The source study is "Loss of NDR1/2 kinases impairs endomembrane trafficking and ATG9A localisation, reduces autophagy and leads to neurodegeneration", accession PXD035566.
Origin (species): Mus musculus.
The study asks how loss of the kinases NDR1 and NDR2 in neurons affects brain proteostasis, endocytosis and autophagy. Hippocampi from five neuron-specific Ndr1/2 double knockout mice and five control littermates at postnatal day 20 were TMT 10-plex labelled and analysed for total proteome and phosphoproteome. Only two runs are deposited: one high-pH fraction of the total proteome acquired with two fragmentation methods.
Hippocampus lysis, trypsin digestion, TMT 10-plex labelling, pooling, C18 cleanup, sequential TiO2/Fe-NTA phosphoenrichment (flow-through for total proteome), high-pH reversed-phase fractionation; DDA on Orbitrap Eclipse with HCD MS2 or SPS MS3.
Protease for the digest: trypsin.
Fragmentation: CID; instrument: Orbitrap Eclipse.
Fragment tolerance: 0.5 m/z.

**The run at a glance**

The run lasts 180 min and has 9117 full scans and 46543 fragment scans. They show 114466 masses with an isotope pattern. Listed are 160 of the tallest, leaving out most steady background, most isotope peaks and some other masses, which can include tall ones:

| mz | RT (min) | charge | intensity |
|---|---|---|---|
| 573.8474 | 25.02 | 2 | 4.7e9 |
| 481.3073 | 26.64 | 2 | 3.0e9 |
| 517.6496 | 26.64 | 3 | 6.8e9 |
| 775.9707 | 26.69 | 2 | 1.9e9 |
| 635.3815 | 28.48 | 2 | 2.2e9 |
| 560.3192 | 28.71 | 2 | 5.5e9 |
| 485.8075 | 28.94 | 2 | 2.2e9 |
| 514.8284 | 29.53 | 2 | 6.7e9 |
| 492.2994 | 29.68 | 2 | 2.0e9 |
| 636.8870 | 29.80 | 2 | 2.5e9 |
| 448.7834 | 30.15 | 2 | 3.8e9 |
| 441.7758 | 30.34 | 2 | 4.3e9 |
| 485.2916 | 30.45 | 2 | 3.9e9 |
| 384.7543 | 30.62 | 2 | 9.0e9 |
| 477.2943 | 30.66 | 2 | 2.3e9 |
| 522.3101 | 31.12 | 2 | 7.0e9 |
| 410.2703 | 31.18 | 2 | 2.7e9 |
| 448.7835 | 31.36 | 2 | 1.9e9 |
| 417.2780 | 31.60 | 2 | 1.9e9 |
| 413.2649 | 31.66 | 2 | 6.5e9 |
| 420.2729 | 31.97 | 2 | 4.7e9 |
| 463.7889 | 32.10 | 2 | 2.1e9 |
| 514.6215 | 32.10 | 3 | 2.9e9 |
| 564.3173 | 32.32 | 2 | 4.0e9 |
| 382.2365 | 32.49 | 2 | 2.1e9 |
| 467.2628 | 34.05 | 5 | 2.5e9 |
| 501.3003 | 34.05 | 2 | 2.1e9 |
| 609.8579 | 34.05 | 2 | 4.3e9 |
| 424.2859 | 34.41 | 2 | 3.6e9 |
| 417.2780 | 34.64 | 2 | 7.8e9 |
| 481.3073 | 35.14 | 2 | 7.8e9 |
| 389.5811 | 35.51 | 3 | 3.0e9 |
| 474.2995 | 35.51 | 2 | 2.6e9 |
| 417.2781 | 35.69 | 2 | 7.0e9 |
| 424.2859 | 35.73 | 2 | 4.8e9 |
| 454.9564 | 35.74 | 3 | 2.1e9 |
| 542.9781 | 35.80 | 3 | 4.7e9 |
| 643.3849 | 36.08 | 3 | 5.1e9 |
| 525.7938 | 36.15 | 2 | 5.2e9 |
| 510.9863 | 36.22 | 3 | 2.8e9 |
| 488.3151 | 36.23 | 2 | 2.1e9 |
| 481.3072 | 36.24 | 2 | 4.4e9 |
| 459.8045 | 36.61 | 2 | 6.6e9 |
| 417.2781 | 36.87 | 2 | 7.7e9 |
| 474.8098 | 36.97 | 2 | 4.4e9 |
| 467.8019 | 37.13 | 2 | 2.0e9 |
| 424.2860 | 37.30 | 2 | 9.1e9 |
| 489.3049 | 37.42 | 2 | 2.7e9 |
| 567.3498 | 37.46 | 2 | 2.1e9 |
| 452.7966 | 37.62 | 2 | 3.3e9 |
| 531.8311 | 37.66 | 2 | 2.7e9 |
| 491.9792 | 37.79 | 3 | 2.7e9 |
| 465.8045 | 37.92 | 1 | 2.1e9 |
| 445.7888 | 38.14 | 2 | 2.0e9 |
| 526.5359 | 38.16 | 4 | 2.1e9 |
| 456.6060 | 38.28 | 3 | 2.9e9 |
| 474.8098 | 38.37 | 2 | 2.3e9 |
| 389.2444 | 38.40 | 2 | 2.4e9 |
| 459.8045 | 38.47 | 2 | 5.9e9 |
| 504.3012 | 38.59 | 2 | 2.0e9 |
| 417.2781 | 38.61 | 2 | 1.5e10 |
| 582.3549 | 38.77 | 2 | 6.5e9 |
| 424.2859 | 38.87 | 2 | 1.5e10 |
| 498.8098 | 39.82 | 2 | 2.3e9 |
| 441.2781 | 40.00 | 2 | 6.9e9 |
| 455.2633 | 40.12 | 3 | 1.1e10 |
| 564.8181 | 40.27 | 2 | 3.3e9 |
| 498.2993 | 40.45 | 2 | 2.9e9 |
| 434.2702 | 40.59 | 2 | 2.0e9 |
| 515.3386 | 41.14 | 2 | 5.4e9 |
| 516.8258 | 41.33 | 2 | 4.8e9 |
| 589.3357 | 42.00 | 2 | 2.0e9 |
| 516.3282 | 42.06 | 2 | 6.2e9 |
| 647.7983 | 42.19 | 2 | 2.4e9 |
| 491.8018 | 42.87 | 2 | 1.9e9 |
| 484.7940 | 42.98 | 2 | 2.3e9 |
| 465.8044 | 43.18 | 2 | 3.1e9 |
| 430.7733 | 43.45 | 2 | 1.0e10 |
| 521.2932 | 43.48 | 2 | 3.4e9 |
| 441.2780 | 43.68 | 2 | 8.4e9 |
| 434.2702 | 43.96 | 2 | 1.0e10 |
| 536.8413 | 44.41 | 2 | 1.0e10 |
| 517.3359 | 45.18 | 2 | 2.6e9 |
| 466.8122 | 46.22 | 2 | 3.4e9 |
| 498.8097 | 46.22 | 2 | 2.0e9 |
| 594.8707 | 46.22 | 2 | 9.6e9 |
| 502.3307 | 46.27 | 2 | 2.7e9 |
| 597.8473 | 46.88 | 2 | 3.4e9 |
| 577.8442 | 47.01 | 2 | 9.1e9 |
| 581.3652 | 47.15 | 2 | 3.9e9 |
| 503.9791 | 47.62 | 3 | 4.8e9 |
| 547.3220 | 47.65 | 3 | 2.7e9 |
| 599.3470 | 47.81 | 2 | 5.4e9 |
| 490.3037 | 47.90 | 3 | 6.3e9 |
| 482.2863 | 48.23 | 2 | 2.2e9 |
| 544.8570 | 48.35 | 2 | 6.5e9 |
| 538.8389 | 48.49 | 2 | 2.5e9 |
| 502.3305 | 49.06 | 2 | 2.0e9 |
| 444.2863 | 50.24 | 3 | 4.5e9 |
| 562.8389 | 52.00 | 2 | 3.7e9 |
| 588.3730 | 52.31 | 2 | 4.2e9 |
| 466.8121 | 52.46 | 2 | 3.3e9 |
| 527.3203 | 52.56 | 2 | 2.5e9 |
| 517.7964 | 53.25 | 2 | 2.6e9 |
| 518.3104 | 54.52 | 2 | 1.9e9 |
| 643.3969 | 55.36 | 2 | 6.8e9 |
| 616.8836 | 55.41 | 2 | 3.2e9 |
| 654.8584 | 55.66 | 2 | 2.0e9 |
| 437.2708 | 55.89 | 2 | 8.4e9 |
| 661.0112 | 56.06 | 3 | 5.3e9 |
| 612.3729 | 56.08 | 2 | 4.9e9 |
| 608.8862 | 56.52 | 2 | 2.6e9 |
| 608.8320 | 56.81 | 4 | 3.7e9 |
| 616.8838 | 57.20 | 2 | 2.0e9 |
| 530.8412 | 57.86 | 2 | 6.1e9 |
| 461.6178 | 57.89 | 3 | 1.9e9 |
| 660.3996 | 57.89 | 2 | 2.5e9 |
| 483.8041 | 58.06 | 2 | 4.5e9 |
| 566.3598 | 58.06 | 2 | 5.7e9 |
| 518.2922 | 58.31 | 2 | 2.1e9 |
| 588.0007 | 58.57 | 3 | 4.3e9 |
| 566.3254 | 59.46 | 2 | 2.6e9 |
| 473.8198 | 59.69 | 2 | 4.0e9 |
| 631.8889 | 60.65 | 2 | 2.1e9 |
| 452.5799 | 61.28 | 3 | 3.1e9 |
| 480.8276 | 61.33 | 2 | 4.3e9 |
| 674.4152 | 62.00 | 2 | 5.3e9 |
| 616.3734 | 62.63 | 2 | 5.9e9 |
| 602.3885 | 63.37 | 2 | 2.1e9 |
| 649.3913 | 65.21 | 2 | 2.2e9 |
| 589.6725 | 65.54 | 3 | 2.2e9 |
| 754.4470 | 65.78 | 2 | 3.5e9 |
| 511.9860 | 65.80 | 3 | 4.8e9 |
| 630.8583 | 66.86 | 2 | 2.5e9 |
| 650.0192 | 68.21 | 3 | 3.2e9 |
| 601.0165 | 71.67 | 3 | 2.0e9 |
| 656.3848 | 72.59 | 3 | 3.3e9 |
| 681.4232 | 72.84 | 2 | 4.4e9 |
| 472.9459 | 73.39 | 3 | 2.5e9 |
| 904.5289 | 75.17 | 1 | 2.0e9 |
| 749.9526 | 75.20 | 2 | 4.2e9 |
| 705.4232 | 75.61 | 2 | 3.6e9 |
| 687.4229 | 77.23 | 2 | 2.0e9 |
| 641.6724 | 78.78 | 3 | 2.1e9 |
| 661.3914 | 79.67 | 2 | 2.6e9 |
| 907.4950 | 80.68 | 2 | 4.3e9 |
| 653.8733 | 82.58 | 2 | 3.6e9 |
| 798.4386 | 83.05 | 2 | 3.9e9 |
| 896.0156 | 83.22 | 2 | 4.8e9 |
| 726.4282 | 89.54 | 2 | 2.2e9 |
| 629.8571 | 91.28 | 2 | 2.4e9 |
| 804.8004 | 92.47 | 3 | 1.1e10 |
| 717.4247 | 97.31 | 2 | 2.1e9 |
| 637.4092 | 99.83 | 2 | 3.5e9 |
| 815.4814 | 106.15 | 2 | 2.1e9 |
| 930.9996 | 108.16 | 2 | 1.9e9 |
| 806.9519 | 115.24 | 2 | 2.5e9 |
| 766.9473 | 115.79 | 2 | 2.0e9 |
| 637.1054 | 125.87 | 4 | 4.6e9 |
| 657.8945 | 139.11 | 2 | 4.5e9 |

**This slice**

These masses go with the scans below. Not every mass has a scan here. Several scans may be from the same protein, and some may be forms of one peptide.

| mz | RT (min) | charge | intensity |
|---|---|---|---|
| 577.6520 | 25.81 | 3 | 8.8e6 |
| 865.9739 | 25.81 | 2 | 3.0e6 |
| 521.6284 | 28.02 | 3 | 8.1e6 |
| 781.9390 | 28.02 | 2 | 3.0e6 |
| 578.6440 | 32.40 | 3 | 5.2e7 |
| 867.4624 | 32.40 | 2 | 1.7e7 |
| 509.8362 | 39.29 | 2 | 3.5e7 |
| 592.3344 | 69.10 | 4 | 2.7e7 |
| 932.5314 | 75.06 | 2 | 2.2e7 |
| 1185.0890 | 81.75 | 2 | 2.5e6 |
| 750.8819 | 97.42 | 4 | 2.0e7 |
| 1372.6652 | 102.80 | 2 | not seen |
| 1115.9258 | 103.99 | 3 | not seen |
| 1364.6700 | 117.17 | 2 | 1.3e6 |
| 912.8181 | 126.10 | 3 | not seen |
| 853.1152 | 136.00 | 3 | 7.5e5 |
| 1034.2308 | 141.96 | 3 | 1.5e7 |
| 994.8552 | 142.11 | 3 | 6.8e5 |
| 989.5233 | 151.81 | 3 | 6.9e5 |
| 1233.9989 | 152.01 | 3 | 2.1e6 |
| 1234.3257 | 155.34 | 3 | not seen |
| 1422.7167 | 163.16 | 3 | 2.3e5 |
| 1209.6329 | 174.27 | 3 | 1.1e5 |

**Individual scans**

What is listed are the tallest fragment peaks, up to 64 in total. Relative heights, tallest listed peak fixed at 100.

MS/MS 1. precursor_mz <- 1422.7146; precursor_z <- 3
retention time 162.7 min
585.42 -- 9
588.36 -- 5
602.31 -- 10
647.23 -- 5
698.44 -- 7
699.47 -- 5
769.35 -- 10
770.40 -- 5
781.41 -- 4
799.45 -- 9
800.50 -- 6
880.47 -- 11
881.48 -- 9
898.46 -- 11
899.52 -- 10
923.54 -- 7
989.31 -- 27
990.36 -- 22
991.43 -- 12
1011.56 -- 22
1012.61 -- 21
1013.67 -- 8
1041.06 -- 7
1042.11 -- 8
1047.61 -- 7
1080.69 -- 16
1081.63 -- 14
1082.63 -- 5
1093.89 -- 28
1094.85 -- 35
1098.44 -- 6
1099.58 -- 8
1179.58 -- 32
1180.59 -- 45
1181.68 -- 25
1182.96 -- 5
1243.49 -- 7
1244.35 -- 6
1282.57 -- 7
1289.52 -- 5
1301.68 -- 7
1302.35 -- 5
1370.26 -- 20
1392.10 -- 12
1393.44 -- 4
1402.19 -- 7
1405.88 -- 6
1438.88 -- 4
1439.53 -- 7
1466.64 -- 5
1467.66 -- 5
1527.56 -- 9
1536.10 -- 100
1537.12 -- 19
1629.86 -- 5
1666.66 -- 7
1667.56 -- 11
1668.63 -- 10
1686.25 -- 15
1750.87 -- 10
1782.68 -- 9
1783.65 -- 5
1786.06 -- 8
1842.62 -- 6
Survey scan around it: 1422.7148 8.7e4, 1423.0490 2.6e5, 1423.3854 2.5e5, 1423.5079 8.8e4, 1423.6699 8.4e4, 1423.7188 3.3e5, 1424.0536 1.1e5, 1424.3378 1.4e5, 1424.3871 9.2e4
Identified fragments: 585.42: b3; 588.36: y3-H2O; 698.44: b4; 769.35: y4; 770.40: y4 isotope; 781.41: b5-H2O; 799.45: b5; 880.47: b6-H2O; 898.46: b6; 1011.56: b7; 1041.06: y16++; 1047.61: y6; 1080.69: b8-H2O; 1093.89: b18++; 1179.58: b9-H2O; 1466.64: y10; 1467.66: y10 isotope; 1629.86: a13; 1666.66: y12
Suggested sequence: (+229.16)-ELILTVLSVPPHEADNLDPSDDSLGQSFYDYTEK(+229.16)
Chance of being right: 90%

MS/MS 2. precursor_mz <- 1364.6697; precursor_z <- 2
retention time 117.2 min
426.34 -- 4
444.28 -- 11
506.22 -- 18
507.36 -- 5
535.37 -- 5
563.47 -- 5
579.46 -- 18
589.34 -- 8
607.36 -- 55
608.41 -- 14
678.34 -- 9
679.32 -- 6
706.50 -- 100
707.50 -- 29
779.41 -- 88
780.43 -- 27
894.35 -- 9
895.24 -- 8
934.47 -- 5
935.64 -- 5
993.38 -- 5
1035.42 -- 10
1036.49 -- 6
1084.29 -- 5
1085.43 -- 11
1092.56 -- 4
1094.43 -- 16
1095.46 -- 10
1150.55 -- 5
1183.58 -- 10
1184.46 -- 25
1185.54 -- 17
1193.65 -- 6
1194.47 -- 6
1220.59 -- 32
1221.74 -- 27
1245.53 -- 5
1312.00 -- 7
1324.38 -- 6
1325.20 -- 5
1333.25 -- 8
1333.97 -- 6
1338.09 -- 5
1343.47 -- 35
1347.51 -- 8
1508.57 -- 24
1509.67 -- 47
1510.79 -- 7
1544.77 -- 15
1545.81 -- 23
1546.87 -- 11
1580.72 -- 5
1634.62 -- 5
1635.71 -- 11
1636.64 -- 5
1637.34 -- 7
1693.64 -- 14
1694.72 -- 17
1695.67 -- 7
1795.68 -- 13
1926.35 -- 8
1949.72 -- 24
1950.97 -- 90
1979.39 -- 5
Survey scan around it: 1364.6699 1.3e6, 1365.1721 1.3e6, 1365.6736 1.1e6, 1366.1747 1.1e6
Identified fragments: 426.34: b2-H2O; 444.28: b2; 506.22: y4; 507.36: y4 isotope; 579.46: a3; 589.34: b3-H2O; 607.36: b3; 608.41: b3 isotope; 678.34: a4; 706.50: b4 or y13++; 779.41: y7; 780.43: y7 isotope; 894.35: y8; 934.47: b6; 993.38: y9; 1035.42: b7; 1036.49: b7 isotope; 1092.56: b8; 1094.43: y10; 1095.46: y10 isotope; 1184.46: y23-H2O++; 1220.59: b10; 1221.74: b10 isotope; 1324.38: y12; 1325.20: y12 isotope; 1508.57: y14; 1634.62: b14; 1693.64: y17; 1694.72: y17 isotope; 1949.72: b17
Suggested sequence: (+229.16)-ITYVPMTGGAPSMVTVDGTDTETR
Chance of being right: 99%

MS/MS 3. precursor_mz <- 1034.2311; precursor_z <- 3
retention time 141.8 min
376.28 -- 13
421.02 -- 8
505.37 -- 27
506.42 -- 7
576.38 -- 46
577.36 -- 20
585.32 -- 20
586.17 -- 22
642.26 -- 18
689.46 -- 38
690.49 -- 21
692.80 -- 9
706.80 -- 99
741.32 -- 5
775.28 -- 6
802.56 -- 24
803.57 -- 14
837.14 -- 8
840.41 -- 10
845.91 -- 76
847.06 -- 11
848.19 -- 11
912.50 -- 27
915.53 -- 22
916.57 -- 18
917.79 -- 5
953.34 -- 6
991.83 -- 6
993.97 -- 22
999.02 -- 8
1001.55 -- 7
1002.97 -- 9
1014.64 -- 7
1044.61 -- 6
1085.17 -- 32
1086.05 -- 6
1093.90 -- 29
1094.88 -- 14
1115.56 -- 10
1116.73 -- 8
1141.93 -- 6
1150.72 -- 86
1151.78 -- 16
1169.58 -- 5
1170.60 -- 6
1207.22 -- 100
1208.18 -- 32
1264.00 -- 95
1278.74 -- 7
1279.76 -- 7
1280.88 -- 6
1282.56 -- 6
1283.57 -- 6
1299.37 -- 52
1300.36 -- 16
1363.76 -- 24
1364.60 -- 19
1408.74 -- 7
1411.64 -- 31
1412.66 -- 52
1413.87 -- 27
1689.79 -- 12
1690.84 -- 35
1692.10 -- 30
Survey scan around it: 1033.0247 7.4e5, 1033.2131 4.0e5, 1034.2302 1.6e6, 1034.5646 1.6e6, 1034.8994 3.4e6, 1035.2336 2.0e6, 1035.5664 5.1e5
Identified fragments: 376.28: y1; 421.02: b6++; 505.37: y2; 506.42: y2 isotope; 576.38: y3; 577.36: y3 isotope; 585.32: b9++; 642.26: b10++; 689.46: y4; 690.49: y4 isotope; 706.80: b11++; 741.32: b5; 802.56: y5; 803.57: y5 isotope; 840.41: b6; 845.91: y13++; 915.53: y6; 993.97: b16++; 1014.64: y7; 1093.90: b18++; 1169.58: b9; 1278.74: y9; 1282.56: b10; 1411.64: b11
Suggested sequence: (+229.16)-DATSHVLTDLEPGQEYTVLLIAEK(+229.16)
Chance of being right: 99%

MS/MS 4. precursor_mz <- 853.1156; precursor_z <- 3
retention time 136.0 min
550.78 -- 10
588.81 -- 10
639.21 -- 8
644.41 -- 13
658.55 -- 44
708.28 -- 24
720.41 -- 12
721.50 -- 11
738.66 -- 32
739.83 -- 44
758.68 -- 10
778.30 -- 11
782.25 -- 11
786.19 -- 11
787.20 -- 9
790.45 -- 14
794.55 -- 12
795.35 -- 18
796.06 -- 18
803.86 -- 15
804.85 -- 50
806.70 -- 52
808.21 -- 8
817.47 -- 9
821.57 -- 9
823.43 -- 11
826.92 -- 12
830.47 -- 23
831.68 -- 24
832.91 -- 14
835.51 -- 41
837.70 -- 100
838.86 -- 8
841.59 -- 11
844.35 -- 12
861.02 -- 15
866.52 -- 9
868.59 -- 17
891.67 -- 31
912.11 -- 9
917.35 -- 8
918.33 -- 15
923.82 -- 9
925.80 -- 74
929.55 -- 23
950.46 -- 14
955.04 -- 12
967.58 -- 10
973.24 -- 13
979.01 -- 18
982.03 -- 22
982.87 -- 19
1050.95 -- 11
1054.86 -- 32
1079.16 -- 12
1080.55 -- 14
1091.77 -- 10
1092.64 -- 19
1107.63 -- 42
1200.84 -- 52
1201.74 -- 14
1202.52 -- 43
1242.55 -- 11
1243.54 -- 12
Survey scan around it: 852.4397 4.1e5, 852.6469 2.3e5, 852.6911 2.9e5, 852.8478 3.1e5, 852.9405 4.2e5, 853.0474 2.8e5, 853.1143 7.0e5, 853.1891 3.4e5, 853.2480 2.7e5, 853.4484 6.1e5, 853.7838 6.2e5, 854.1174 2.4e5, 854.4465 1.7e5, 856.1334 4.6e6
Identified fragments: 658.55: b10++; 708.28: y6; 738.66: y19+++; 739.83: b11++; 804.85: b12++; 861.02: b13++; 925.80: b14++; 950.46: y8; 982.03: b15++; 1242.55: y10
Suggested sequence: (+229.16)-DITGLREATEYEIELYGISR
Chance of being right: 90%

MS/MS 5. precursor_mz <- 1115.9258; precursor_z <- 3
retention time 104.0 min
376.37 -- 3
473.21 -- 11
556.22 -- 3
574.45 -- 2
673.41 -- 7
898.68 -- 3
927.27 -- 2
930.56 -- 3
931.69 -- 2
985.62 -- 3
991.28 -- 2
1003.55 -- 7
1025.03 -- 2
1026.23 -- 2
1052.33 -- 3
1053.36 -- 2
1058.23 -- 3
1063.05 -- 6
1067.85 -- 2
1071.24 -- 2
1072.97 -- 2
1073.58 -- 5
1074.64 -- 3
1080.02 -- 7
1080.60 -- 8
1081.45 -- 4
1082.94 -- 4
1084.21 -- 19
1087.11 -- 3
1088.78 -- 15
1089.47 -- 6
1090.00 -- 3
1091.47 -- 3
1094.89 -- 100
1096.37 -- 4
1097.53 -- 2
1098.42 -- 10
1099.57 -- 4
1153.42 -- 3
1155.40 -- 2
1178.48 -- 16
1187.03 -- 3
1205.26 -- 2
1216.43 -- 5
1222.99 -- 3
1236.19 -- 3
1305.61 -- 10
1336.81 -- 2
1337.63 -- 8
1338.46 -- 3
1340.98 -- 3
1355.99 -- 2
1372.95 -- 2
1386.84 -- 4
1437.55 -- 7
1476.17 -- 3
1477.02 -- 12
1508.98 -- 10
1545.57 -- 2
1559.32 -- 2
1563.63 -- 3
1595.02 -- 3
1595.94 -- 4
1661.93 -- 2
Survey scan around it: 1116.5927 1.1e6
Identified fragments: 376.37: y1; 473.21: y2; 574.45: y3; 673.41: y4; 1072.97: b18++; 1088.78: y8; 1178.48: y20++; 1337.63: b23++; 1477.02: b26-H2O++
Suggested sequence: (+229.16)-TPM(+15.99)LSTDVSTAREPEIGNLNVSDVTPK(+229.16)
Chance of being right: 90%

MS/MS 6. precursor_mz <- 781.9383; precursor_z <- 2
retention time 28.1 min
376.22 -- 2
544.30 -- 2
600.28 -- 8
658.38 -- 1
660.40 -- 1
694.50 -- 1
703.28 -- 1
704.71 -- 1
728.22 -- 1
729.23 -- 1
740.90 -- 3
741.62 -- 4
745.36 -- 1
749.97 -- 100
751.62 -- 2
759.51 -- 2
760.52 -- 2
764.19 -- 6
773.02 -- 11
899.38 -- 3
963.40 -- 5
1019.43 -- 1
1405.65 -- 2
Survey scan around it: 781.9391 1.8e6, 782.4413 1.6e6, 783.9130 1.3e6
Identified fragments: 376.22: y1; 544.30: y3; 600.28: b3; 658.38: y4; 773.02: precursor-H2O++; 963.40: y7; 1019.43: b7
Suggested sequence: (+229.16)-RVDM(+15.99)ASNPAK(+229.16)
Chance of being right: 99%

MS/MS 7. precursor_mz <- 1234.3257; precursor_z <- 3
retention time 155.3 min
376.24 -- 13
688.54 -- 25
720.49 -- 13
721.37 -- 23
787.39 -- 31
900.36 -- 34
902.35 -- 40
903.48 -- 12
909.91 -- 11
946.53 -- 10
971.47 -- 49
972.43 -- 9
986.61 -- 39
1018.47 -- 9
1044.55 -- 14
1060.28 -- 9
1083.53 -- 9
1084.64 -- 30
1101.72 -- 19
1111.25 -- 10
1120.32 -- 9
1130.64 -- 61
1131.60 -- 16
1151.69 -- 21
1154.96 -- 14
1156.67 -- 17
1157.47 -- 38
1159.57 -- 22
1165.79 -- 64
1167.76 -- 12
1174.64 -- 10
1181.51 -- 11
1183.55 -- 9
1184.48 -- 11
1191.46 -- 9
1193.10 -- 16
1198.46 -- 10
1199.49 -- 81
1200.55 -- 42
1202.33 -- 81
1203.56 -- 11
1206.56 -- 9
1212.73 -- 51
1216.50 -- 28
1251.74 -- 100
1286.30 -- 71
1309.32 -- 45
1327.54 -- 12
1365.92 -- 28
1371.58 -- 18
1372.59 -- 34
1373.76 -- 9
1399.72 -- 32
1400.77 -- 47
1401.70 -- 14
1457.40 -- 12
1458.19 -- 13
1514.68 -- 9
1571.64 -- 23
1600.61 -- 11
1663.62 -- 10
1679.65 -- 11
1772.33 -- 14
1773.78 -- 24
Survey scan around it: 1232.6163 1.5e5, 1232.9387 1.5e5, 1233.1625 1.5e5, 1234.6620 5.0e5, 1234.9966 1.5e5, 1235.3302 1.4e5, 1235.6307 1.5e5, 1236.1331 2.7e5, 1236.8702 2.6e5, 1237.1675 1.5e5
Identified fragments: 376.24: y1; 787.39: b5; 900.36: b6; 902.35: y6; 903.48: y6 isotope; 971.47: b7; 972.43: b7 isotope; 986.61: y16++; 1084.64: b8; 1101.72: y18++; 1120.32: y29+++; 1130.64: y8; 1131.60: y8 isotope; 1151.69: b19++; 1156.67: y19-H2O++; 1165.79: y19++; 1199.49: b9; 1200.55: b9 isotope; 1251.74: y21++; 1286.30: b22++; 1309.32: y22++; 1365.92: y23++; 1371.58: b11; 1399.72: y11; 1458.19: y25++; 1514.68: b26++; 1571.64: y27++ or b27++; 1663.62: b29++; 1679.65: y29++
Suggested sequence: (+229.16)-LSEEVLALN(+0.98)GDQTEGIFRVPGDIDEVNALK(+229.16)
Chance of being right: 98%

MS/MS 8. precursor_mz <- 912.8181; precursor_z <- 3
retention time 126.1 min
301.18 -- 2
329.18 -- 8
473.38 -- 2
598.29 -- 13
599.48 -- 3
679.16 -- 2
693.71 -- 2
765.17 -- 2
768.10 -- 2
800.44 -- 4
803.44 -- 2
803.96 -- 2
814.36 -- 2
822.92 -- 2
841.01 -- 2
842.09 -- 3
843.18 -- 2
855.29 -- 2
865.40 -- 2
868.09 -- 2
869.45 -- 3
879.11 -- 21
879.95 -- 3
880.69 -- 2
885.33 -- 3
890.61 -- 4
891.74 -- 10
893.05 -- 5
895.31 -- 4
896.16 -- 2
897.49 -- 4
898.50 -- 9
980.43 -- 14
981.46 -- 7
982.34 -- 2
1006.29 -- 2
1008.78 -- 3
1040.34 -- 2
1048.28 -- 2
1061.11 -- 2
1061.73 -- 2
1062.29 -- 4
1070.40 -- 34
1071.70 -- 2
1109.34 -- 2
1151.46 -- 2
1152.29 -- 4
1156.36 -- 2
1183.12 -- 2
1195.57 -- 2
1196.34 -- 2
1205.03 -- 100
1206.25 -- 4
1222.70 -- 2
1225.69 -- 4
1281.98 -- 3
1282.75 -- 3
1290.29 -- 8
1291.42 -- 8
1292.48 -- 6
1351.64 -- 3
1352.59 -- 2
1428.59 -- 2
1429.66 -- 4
Identified fragments: 301.18: a1; 329.18: b1; 598.29: y4 or b4; 814.36: b13++; 879.11: b14++; 897.49: b7-NH3; 980.43: y8; 981.46: y8 isotope; 1070.40: y18++ or b18++; 1151.46: b19++; 1205.03: y21++; 1351.64: y11; 1352.59: y11 isotope
Suggested sequence: (+229.16)-VPGDQTSTTIRELEPGVEYFIR
Chance of being right: 99%

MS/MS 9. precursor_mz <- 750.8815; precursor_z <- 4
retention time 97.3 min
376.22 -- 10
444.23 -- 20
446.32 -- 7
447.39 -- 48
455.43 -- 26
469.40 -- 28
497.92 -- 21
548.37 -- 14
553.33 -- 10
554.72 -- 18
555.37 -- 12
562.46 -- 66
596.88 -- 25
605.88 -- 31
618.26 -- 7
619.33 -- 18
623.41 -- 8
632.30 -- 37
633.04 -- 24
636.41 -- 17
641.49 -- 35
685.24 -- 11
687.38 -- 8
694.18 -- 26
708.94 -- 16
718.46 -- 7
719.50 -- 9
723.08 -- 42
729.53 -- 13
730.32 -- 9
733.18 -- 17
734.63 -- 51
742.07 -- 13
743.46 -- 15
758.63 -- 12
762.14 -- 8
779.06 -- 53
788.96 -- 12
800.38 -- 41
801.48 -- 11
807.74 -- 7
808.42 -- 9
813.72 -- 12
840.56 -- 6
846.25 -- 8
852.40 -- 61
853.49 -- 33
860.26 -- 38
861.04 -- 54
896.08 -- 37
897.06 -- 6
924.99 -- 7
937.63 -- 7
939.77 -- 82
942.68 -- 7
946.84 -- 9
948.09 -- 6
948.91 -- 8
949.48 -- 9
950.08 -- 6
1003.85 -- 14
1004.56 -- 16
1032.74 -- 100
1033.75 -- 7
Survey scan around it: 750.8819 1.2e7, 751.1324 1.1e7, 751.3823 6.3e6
Identified fragments: 376.22: y1; 444.23: b2; 447.39: y2; 469.40: b6++; 497.92: b7++; 562.46: y3 or b8++; 605.88: b9++; 619.33: y4; 641.49: b10++; 718.46: y5; 723.08: b11++; 743.46: y11++; 758.63: b12++; 779.06: y12++; 800.38: b5; 801.48: b5 isotope; 860.26: y13++; 896.08: y14++; 939.77: y15++; 946.84: b15++; 1003.85: y16++; 1032.74: y17++
Suggested sequence: (+229.16)-VDLQDHGESAYAVYDRFSVGDAK(+229.16)
Chance of being right: 99%

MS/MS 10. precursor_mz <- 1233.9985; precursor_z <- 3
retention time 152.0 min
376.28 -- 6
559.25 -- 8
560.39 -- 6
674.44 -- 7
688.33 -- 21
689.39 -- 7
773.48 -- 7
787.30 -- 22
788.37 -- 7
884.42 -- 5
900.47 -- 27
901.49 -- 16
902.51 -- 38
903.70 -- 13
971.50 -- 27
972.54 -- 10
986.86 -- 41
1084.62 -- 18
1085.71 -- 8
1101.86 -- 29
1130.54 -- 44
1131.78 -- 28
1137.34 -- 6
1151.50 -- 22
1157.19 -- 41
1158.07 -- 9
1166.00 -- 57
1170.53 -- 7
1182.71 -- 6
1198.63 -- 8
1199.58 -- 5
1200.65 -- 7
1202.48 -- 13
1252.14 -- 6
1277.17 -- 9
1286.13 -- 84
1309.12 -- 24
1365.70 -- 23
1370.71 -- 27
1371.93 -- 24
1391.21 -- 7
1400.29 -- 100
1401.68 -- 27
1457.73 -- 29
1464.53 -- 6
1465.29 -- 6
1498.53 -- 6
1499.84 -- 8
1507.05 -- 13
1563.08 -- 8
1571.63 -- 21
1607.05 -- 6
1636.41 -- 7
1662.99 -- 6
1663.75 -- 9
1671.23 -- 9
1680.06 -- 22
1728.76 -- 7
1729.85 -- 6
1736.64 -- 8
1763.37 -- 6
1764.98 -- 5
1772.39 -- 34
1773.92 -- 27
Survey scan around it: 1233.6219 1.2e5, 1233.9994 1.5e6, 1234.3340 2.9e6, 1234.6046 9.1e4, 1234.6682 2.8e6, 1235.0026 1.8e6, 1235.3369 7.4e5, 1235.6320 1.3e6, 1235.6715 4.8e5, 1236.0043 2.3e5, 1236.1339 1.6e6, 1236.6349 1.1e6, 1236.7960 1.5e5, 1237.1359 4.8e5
Relative to scan 7, this peptide measures about 0.98 Da lighter. Shared peaks include scan 7's y6, y8, y16++, y19++, y21++, y22++, y23++ and y25++.
Identified fragments: 376.28: y1; 559.25: b3; 674.44: y4; 688.33: b4; 689.39: b4 isotope; 773.48: y5; 787.30: b5; 788.37: b5 isotope; 900.47: b6; 901.49: b6 isotope; 902.51: y6; 903.70: y6 isotope; 971.50: b7; 972.54: b7 isotope; 986.86: y16++; 1084.62: b8; 1085.71: b8 isotope; 1101.86: y18++ or b18++; 1130.54: y8; 1151.50: b19++; 1166.00: y19++; 1198.63: b9; 1252.14: y21++; 1286.13: b22++; 1309.12: y22++; 1365.70: y23++; 1370.71: b11; 1457.73: y25++; 1507.05: y26++; 1571.63: y27++; 1662.99: b29++; 1728.76: b14; 1729.85: b14 isotope
Suggested sequence: (+229.16)-LSEEVLALNGDQTEGIFRVPGDIDEVNALK(+229.16)
Chance of being right: 99%

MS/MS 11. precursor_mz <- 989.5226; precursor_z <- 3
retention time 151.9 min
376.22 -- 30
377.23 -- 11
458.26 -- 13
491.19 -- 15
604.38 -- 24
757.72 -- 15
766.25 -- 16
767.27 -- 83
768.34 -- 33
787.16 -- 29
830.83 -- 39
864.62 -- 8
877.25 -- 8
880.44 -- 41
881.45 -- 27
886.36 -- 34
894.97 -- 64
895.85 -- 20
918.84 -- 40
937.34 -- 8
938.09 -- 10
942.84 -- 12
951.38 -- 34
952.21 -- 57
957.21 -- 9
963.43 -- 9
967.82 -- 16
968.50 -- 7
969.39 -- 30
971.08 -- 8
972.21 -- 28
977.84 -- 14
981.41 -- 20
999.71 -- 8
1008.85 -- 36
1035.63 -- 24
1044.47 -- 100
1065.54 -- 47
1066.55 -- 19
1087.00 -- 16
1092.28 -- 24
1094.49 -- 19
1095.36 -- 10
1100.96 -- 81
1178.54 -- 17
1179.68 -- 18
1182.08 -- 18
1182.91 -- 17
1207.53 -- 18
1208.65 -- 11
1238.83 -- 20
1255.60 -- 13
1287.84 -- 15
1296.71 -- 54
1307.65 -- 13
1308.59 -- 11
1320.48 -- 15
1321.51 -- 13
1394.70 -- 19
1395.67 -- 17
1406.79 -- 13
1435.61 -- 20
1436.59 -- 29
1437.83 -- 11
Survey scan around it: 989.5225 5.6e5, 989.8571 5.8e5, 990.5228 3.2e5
Identified fragments: 376.22: y1; 458.26: b2; 491.19: y2; 604.38: y3; 766.25: y11++; 767.27: y4; 768.34: y4 isotope; 787.16: b11++; 830.83: b12++; 880.44: y5; 881.45: y5 isotope; 886.36: b13-H2O++ or b13-NH3++; 894.97: b13++; 951.38: b14++ or y6; 963.43: b6-H2O; 981.41: b6; 1008.85: b15++; 1044.47: b16++; 1065.54: y7; 1066.55: y7 isotope; 1094.49: b7; 1095.36: b7 isotope; 1100.96: b17++; 1178.54: y8; 1182.08: b18++; 1207.53: b8; 1208.65: b8 isotope; 1238.83: b19++; 1255.60: y19++; 1307.65: y9; 1308.59: y9 isotope; 1394.70: y10; 1395.67: y10 isotope; 1435.61: b10
Suggested sequence: (+229.16)-LDMNYDLLLDHSEINAIYLDK(+229.16)
Chance of being right: 99%

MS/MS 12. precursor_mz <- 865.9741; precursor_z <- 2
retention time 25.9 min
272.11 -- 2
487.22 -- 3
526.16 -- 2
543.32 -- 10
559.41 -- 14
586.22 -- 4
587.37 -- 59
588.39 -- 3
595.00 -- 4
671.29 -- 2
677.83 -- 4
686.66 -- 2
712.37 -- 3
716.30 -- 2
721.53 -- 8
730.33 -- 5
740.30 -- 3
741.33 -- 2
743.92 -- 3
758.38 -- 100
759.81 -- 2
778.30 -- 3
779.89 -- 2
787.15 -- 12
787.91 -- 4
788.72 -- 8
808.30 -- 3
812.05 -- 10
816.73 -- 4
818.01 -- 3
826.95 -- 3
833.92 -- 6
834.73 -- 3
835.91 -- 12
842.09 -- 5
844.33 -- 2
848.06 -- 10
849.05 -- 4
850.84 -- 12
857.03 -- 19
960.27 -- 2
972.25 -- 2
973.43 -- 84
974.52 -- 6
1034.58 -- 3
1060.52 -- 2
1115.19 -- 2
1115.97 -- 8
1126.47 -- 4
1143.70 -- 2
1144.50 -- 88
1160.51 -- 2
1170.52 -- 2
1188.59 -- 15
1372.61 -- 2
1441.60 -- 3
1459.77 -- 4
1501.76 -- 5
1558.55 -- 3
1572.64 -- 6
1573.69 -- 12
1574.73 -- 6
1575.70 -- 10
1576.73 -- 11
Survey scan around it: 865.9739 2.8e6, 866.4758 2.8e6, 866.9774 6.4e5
Identified fragments: 272.11: y2; 526.16: y5-NH3; 543.32: y5; 559.41: a1; 587.37: b1; 588.39: b1 isotope; 671.29: y6; 730.33: b10++; 740.30: y7-H2O; 758.38: y7; 857.03: precursor-H2O++; 960.27: y9; 973.43: b5; 974.52: b5 isotope; 1060.52: b6; 1126.47: y11-H2O; 1144.50: y11; 1170.52: b7-H2O; 1188.59: b7; 1372.61: b9; 1459.77: b10
Suggested sequence: (+229.16)-K(+229.16)PSSDSQPSSPR
Chance of being right: 99%

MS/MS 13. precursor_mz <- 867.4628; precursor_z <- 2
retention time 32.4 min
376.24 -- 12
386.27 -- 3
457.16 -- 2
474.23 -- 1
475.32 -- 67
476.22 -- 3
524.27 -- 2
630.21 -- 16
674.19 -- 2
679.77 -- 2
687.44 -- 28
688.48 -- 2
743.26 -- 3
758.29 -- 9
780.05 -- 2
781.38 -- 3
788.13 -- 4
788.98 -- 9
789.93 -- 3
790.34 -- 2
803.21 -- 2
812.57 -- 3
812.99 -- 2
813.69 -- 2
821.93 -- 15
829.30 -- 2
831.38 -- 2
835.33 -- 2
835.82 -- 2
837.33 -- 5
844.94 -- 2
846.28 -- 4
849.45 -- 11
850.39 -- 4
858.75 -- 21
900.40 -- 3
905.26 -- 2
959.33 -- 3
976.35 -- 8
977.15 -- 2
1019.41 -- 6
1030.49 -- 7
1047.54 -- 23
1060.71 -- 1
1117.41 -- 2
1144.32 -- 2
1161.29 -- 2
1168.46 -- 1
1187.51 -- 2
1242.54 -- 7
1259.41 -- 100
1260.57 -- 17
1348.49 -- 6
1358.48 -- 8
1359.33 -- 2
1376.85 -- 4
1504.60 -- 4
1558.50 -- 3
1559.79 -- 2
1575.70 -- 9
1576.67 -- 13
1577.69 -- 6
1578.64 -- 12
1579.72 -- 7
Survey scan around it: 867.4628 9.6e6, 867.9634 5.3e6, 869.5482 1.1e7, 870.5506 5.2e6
Identified fragments: 376.24: y1; 386.27: b1; 475.32: y2; 476.22: y2 isotope; 630.21: b10++ or y10-H2O++; 687.44: y4; 688.48: y4 isotope; 758.29: y5; 829.30: y6; 900.40: y7; 905.26: b6; 959.33: b7-NH3; 976.35: b7; 1019.41: a8; 1030.49: b8-NH3; 1047.54: b8; 1144.32: b9; 1242.54: b10-NH3; 1259.41: b10; 1260.57: b10 isotope; 1348.49: y11; 1358.48: b11; 1359.33: b11 isotope
Suggested sequence: (+229.16)-RAC(+57.02)GC(+57.02)AAAPDVK(+229.16)
Chance of being right: 99%

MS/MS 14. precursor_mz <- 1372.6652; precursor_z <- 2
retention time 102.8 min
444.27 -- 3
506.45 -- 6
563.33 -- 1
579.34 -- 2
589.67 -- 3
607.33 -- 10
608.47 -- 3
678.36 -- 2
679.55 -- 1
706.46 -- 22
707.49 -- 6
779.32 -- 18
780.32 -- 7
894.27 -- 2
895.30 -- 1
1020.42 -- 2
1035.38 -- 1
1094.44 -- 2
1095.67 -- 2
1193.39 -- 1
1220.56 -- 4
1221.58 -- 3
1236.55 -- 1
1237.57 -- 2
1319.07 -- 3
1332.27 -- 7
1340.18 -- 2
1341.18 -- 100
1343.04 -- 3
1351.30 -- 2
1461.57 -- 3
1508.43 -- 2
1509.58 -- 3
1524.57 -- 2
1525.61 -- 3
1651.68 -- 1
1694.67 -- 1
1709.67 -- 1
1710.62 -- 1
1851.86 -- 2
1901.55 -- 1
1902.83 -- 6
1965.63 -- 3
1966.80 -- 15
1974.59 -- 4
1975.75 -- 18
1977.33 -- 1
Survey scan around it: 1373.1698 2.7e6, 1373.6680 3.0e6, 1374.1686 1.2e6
Compared with scan 2, the neutral mass is about 15.99 Da heavier. Recurring here: scan 2's b2, b3, b10, y4, y7, y8 and y10. Moved by the same mass: scan 2's y14 to 1524.57.
Identified fragments: 444.27: b2; 506.45: y4; 579.34: a3; 607.33: b3; 608.47: b3 isotope; 678.36: a4; 706.46: b4; 707.49: b4 isotope; 779.32: y7; 780.32: y7 isotope; 894.27: y8; 895.30: y8 isotope; 1094.44: y10; 1220.56: b10; 1221.58: b10 isotope; 1524.57: y14
Suggested sequence: (+229.16)-ITYVPMTGGAPSM(+15.99)VTVDGTDTETR
Chance of being right: 90%

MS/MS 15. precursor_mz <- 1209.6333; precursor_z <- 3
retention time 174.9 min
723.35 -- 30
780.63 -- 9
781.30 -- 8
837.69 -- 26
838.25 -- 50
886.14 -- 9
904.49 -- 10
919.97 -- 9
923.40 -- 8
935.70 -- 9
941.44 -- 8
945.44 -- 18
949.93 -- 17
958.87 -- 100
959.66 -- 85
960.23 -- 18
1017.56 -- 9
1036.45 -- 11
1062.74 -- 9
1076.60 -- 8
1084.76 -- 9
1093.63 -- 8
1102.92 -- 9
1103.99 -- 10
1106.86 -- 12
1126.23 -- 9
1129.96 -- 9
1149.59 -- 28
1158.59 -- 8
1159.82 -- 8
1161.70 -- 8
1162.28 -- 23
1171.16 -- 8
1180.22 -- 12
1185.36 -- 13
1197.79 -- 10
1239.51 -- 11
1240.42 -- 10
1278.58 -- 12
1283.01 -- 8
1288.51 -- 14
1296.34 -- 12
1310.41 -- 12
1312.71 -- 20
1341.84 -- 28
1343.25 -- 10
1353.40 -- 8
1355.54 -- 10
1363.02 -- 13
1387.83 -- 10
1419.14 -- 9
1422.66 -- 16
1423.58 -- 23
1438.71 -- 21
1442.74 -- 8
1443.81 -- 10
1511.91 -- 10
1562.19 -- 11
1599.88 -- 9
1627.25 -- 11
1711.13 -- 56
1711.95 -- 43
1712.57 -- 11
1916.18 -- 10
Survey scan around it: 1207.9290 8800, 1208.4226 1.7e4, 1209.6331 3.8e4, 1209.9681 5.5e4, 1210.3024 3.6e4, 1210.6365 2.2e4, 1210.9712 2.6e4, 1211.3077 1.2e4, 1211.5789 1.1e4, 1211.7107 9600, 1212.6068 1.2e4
Identified fragments: 723.35: y4; 780.63: b12++; 838.25: b13++; 923.40: y6; 949.93: b15-H2O++; 958.87: b15++; 1017.56: b8; 1036.45: y7; 1093.63: b18++; 1102.92: y17++; 1149.59: y8; 1159.82: y18++; 1239.51: b20++; 1296.34: b21++; 1312.71: y9; 1422.66: b11; 1443.81: b24-H2O++; 1562.19: b26++; 1711.13: y13; 1711.95: y13 isotope
Suggested sequence: (+229.16)-TVSGNTVEYELHDLEPATEYILSIFAEK(+229.16)
Chance of being right: 99%

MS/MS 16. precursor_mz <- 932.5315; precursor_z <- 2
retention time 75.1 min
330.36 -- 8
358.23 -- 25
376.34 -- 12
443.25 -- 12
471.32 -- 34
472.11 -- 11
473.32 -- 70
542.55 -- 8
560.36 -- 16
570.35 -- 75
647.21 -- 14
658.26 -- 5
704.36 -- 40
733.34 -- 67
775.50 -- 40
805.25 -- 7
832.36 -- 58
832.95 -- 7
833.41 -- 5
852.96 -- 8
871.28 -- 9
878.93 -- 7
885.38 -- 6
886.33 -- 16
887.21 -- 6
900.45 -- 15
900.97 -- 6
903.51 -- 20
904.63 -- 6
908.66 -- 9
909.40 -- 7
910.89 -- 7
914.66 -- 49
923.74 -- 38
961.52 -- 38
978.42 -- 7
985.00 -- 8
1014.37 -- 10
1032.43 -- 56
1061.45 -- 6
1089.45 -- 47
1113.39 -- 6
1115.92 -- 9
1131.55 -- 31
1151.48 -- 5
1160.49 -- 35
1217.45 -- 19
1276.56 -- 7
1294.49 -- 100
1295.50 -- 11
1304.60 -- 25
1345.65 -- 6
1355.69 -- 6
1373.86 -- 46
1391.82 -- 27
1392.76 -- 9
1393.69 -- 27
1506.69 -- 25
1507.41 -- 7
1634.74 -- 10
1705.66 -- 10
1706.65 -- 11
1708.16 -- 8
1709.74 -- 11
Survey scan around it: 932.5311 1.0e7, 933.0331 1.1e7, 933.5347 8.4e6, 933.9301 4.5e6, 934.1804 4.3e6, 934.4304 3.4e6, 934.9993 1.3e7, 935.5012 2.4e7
Identified fragments: 330.36: a1; 358.23: b1 or y1-H2O; 376.34: y1; 443.25: a2; 471.32: b2; 473.32: y2; 560.36: y3; 570.35: b3; 647.21: y4; 704.36: y5; 733.34: b4; 775.50: y6; 832.36: b5; 885.38: y7-H2O; 886.33: y7-NH3; 887.21: y7-NH3 isotope; 903.51: y7; 904.63: y7 isotope; 923.74: precursor-H2O++; 961.52: b6; 1014.37: y8-H2O; 1032.43: y8; 1061.45: a7; 1089.45: b7; 1113.39: y9-H2O; 1131.55: y9; 1160.49: b8; 1217.45: b9; 1294.49: y10; 1295.50: y10 isotope; 1304.60: b10; 1391.82: b11; 1392.76: b11 isotope; 1393.69: y11; 1506.69: y12
Suggested sequence: (+229.16)-QLVYVEQAGSSPK(+229.16)
Chance of being right: 99%

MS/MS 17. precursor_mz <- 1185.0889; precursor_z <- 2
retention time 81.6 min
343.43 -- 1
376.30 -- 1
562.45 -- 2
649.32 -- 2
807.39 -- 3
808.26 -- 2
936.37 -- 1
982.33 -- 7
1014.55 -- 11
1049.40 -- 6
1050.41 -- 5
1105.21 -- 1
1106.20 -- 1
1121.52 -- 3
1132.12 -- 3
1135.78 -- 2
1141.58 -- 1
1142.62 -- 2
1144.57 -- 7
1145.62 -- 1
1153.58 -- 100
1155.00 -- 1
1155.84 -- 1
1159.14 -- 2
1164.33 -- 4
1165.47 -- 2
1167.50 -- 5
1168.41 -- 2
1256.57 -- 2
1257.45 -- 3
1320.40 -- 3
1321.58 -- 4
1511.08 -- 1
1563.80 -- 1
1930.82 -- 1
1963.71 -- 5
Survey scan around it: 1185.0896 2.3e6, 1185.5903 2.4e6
Identified fragments: 649.32: y4; 807.39: y6; 808.26: y6 isotope; 936.37: y7; 1049.40: y8; 1164.33: y9; 1165.47: y9 isotope; 1320.40: b10
Suggested sequence: (+229.16)-LPM(+15.99)GSQC(+57.02)SVDLESASGEK(+229.16)
Chance of being right: 90%

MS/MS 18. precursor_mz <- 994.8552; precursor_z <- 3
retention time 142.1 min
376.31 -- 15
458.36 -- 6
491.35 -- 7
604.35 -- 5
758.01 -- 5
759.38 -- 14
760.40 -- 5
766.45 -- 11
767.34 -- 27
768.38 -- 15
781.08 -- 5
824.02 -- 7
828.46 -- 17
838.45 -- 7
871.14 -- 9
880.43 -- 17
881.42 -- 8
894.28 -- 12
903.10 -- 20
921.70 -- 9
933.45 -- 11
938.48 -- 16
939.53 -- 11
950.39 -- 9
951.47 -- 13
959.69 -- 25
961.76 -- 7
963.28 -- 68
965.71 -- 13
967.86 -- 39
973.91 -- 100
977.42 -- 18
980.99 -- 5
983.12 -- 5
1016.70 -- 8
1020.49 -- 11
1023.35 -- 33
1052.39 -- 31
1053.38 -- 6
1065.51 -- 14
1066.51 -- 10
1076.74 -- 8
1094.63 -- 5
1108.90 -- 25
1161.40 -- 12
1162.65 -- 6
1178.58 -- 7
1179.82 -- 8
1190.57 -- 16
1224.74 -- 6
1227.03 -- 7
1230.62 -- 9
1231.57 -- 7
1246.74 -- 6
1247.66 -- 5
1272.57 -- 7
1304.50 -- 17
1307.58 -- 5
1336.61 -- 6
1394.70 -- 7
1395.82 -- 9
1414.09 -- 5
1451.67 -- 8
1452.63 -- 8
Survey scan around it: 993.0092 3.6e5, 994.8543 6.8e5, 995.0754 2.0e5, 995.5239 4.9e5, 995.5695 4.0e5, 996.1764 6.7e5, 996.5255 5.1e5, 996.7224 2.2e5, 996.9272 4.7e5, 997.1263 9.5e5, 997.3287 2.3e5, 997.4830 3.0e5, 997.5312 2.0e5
Against scan 11, the neutral mass is about 16.00 Da heavier. The peaks in common include scan 11's y3, y4, y5, y7, y8, y9, y10 and y11++. Shifted by that mass, divided by the ion's charge: scan 11's b10 to 1451.67, b12++ to 838.45, b13++ to 903.10, b15++ to 1016.70, b16++ to 1052.39.
Identified fragments: 376.31: y1; 491.35: y2; 604.35: y3; 766.45: y11++; 767.34: y4; 768.38: y4 isotope; 824.02: y12++; 838.45: b12++; 880.43: y5; 881.42: y5 isotope; 903.10: b13++; 933.45: y6-H2O; 950.39: b14-H2O++; 951.47: y6; 959.69: b14++; 1016.70: b15++; 1052.39: b16++; 1065.51: y7; 1066.51: y7 isotope; 1108.90: b17++; 1178.58: y8; 1190.57: b18++; 1246.74: b19++; 1304.50: b20++; 1307.58: y9; 1336.61: b9; 1394.70: y10; 1451.67: b10; 1452.63: b10 isotope
Suggested sequence: (+229.16)-LDM(+15.99)NYDLLLDHSEINAIYLDK(+229.16)
Chance of being right: 99%

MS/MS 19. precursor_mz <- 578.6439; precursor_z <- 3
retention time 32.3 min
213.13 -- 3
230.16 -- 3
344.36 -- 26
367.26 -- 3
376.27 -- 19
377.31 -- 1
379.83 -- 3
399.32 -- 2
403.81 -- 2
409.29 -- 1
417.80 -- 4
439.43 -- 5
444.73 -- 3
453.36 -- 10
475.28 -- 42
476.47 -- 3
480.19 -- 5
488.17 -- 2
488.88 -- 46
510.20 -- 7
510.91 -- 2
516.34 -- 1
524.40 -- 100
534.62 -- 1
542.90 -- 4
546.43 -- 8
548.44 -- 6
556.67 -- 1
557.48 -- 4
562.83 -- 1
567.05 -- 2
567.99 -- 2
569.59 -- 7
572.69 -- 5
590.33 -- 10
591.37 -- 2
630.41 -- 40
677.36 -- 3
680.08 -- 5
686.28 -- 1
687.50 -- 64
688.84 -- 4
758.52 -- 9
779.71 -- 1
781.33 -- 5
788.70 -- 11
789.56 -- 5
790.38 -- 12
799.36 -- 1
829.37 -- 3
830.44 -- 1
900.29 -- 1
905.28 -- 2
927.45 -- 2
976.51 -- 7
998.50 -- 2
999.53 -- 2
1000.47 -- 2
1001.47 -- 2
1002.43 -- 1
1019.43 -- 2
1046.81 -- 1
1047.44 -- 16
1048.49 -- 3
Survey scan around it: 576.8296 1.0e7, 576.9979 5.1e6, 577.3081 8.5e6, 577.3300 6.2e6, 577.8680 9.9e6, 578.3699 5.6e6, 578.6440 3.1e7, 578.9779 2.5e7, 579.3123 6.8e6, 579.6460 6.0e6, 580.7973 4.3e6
The same neutral mass as scan 13, in a different charge state and at about the same time. Recurring here: that scan's b7, b8, y1, y2, y4, y5 and y6.
Identified fragments: 344.36: y4++; 376.27: y1; 377.31: y1 isotope; 379.83: y5++; 417.80: b5++; 439.43: b2-H2O; 453.36: b6++; 475.28: y2; 476.47: y2 isotope; 488.88: b7++; 524.40: b8++; 590.33: y3; 591.37: y3 isotope; 630.41: b10++; 680.08: b11++; 687.50: y4; 758.52: y5; 829.37: y6; 830.44: y6 isotope; 976.51: b7; 1047.44: b8; 1048.49: b8 isotope
Suggested sequence: (+229.16)-RAC(+57.02)GC(+57.02)AAAPDVK(+229.16)
Chance of being right: 99%

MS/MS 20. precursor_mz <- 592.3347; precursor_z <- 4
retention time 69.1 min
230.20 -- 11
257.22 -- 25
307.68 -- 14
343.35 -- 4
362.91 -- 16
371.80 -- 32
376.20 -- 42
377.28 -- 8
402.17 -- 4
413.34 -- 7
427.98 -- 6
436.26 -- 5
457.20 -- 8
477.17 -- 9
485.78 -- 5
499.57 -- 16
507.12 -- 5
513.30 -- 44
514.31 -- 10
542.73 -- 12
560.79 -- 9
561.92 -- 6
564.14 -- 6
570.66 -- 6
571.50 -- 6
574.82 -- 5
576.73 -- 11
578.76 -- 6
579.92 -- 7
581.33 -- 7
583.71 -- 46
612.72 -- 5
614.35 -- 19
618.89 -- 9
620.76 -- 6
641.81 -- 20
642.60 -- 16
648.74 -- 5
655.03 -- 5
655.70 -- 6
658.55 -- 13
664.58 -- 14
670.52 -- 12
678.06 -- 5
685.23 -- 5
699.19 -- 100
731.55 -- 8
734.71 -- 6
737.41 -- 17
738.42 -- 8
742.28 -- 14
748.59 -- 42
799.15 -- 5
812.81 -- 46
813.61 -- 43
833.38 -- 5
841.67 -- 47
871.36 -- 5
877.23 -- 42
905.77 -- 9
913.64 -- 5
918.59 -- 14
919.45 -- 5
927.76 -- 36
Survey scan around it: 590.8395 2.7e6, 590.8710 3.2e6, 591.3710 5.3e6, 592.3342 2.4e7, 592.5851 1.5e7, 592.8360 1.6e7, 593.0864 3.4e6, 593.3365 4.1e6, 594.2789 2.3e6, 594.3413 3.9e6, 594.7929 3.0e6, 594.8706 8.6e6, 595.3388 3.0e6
Identified fragments: 257.22: y2++; 307.68: y3++; 371.80: y5++; 376.20: y1; 377.28: y1 isotope; 402.17: b2; 436.26: y6++; 457.20: b6++; 513.30: y2; 514.31: y2 isotope; 542.73: y8++; 614.35: y3; 620.76: y10++; 641.81: b10++; 664.58: b17+++; 678.06: y11++; 685.23: y4; 699.19: b11++; 742.28: y5; 748.59: b12++; 812.81: b13++; 841.67: b14++; 871.36: y6; 877.23: b15++; 913.64: b6; 918.59: b16-H2O++; 927.76: b16++
Suggested sequence: (+229.16)-GDRILEVNGVNVEGATHK(+229.16)
Chance of being right: 99%

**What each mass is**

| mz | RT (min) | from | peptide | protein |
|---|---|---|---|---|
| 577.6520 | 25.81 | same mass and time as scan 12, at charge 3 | (+229.16)-K(+229.16)PSSDSQPSSPR | Arhgap39 |
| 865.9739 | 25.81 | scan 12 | (+229.16)-K(+229.16)PSSDSQPSSPR | Arhgap39 |
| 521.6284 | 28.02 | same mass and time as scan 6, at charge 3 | (+229.16)-RVDM(+15.99)ASNPAK(+229.16) | Tnc |
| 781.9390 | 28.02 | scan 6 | (+229.16)-RVDM(+15.99)ASNPAK(+229.16) | Tnc |
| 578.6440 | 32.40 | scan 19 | (+229.16)-RAC(+57.02)GC(+57.02)AAAPDVK(+229.16) | Tnc |
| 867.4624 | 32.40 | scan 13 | (+229.16)-RAC(+57.02)GC(+57.02)AAAPDVK(+229.16) | Tnc |
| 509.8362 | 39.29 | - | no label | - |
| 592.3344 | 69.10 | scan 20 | (+229.16)-GDRILEVNGVNVEGATHK(+229.16) | Snx27 |
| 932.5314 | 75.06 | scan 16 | (+229.16)-QLVYVEQAGSSPK(+229.16) | Arhgap39 |
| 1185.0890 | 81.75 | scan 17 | (+229.16)-LPM(+15.99)GSQC(+57.02)SVDLESASGEK(+229.16) | Tnc |
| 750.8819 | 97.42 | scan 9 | (+229.16)-VDLQDHGESAYAVYDRFSVGDAK(+229.16) | Tnc |
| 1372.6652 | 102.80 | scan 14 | (+229.16)-ITYVPMTGGAPSM(+15.99)VTVDGTDTETR | Tnc |
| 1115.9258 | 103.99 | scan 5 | (+229.16)-TPM(+15.99)LSTDVSTAREPEIGNLNVSDVTPK(+229.16) | Tnc |
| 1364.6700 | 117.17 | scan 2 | (+229.16)-ITYVPMTGGAPSMVTVDGTDTETR | Tnc |
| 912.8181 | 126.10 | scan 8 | (+229.16)-VPGDQTSTTIRELEPGVEYFIR | Tnc |
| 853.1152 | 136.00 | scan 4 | (+229.16)-DITGLREATEYEIELYGISR | Tnc |
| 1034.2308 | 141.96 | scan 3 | (+229.16)-DATSHVLTDLEPGQEYTVLLIAEK(+229.16) | Tnc |
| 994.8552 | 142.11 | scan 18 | (+229.16)-LDM(+15.99)NYDLLLDHSEINAIYLDK(+229.16) | Spock1 |
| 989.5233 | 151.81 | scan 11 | (+229.16)-LDMNYDLLLDHSEINAIYLDK(+229.16) | Spock1 |
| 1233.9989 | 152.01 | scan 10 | (+229.16)-LSEEVLALNGDQTEGIFRVPGDIDEVNALK(+229.16) | Arhgap39 |
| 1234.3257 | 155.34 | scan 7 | (+229.16)-LSEEVLALN(+0.98)GDQTEGIFRVPGDIDEVNALK(+229.16) | Arhgap39 |
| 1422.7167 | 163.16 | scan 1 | (+229.16)-ELILTVLSVPPHEADNLDPSDDSLGQSFYDYTEK(+229.16) | Snx27 |
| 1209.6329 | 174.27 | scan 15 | (+229.16)-TVSGNTVEYELHDLEPATEYILSIFAEK(+229.16) | Tnc |

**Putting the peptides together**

- Scans 1 and 20: 2 peptides of Sorting nexin-27 (Snx27, Q3UHD6). These scans cover residues 96-113 and 125-158 of its 539 residues.
- Scans 2, 3, 4, 5, 6, 8, 9, 13, 14, 15, 17 and 19: 10 peptides of Tenascin (Tnc, Q80YX1). These scans cover residues 58-75, 109-120, 670-691, 877-886, 1034-1057, 1335-1361, 1585-1604, 1651-1674, 1753-1780 and 1983-2005 of its 2110 residues.
- Scans 7, 10, 12 and 16: 3 peptides of Rho GTPase-activating protein 39 (Arhgap39, P59281). These scans cover residues 290-301, 393-405 and 939-968 of its 1107 residues.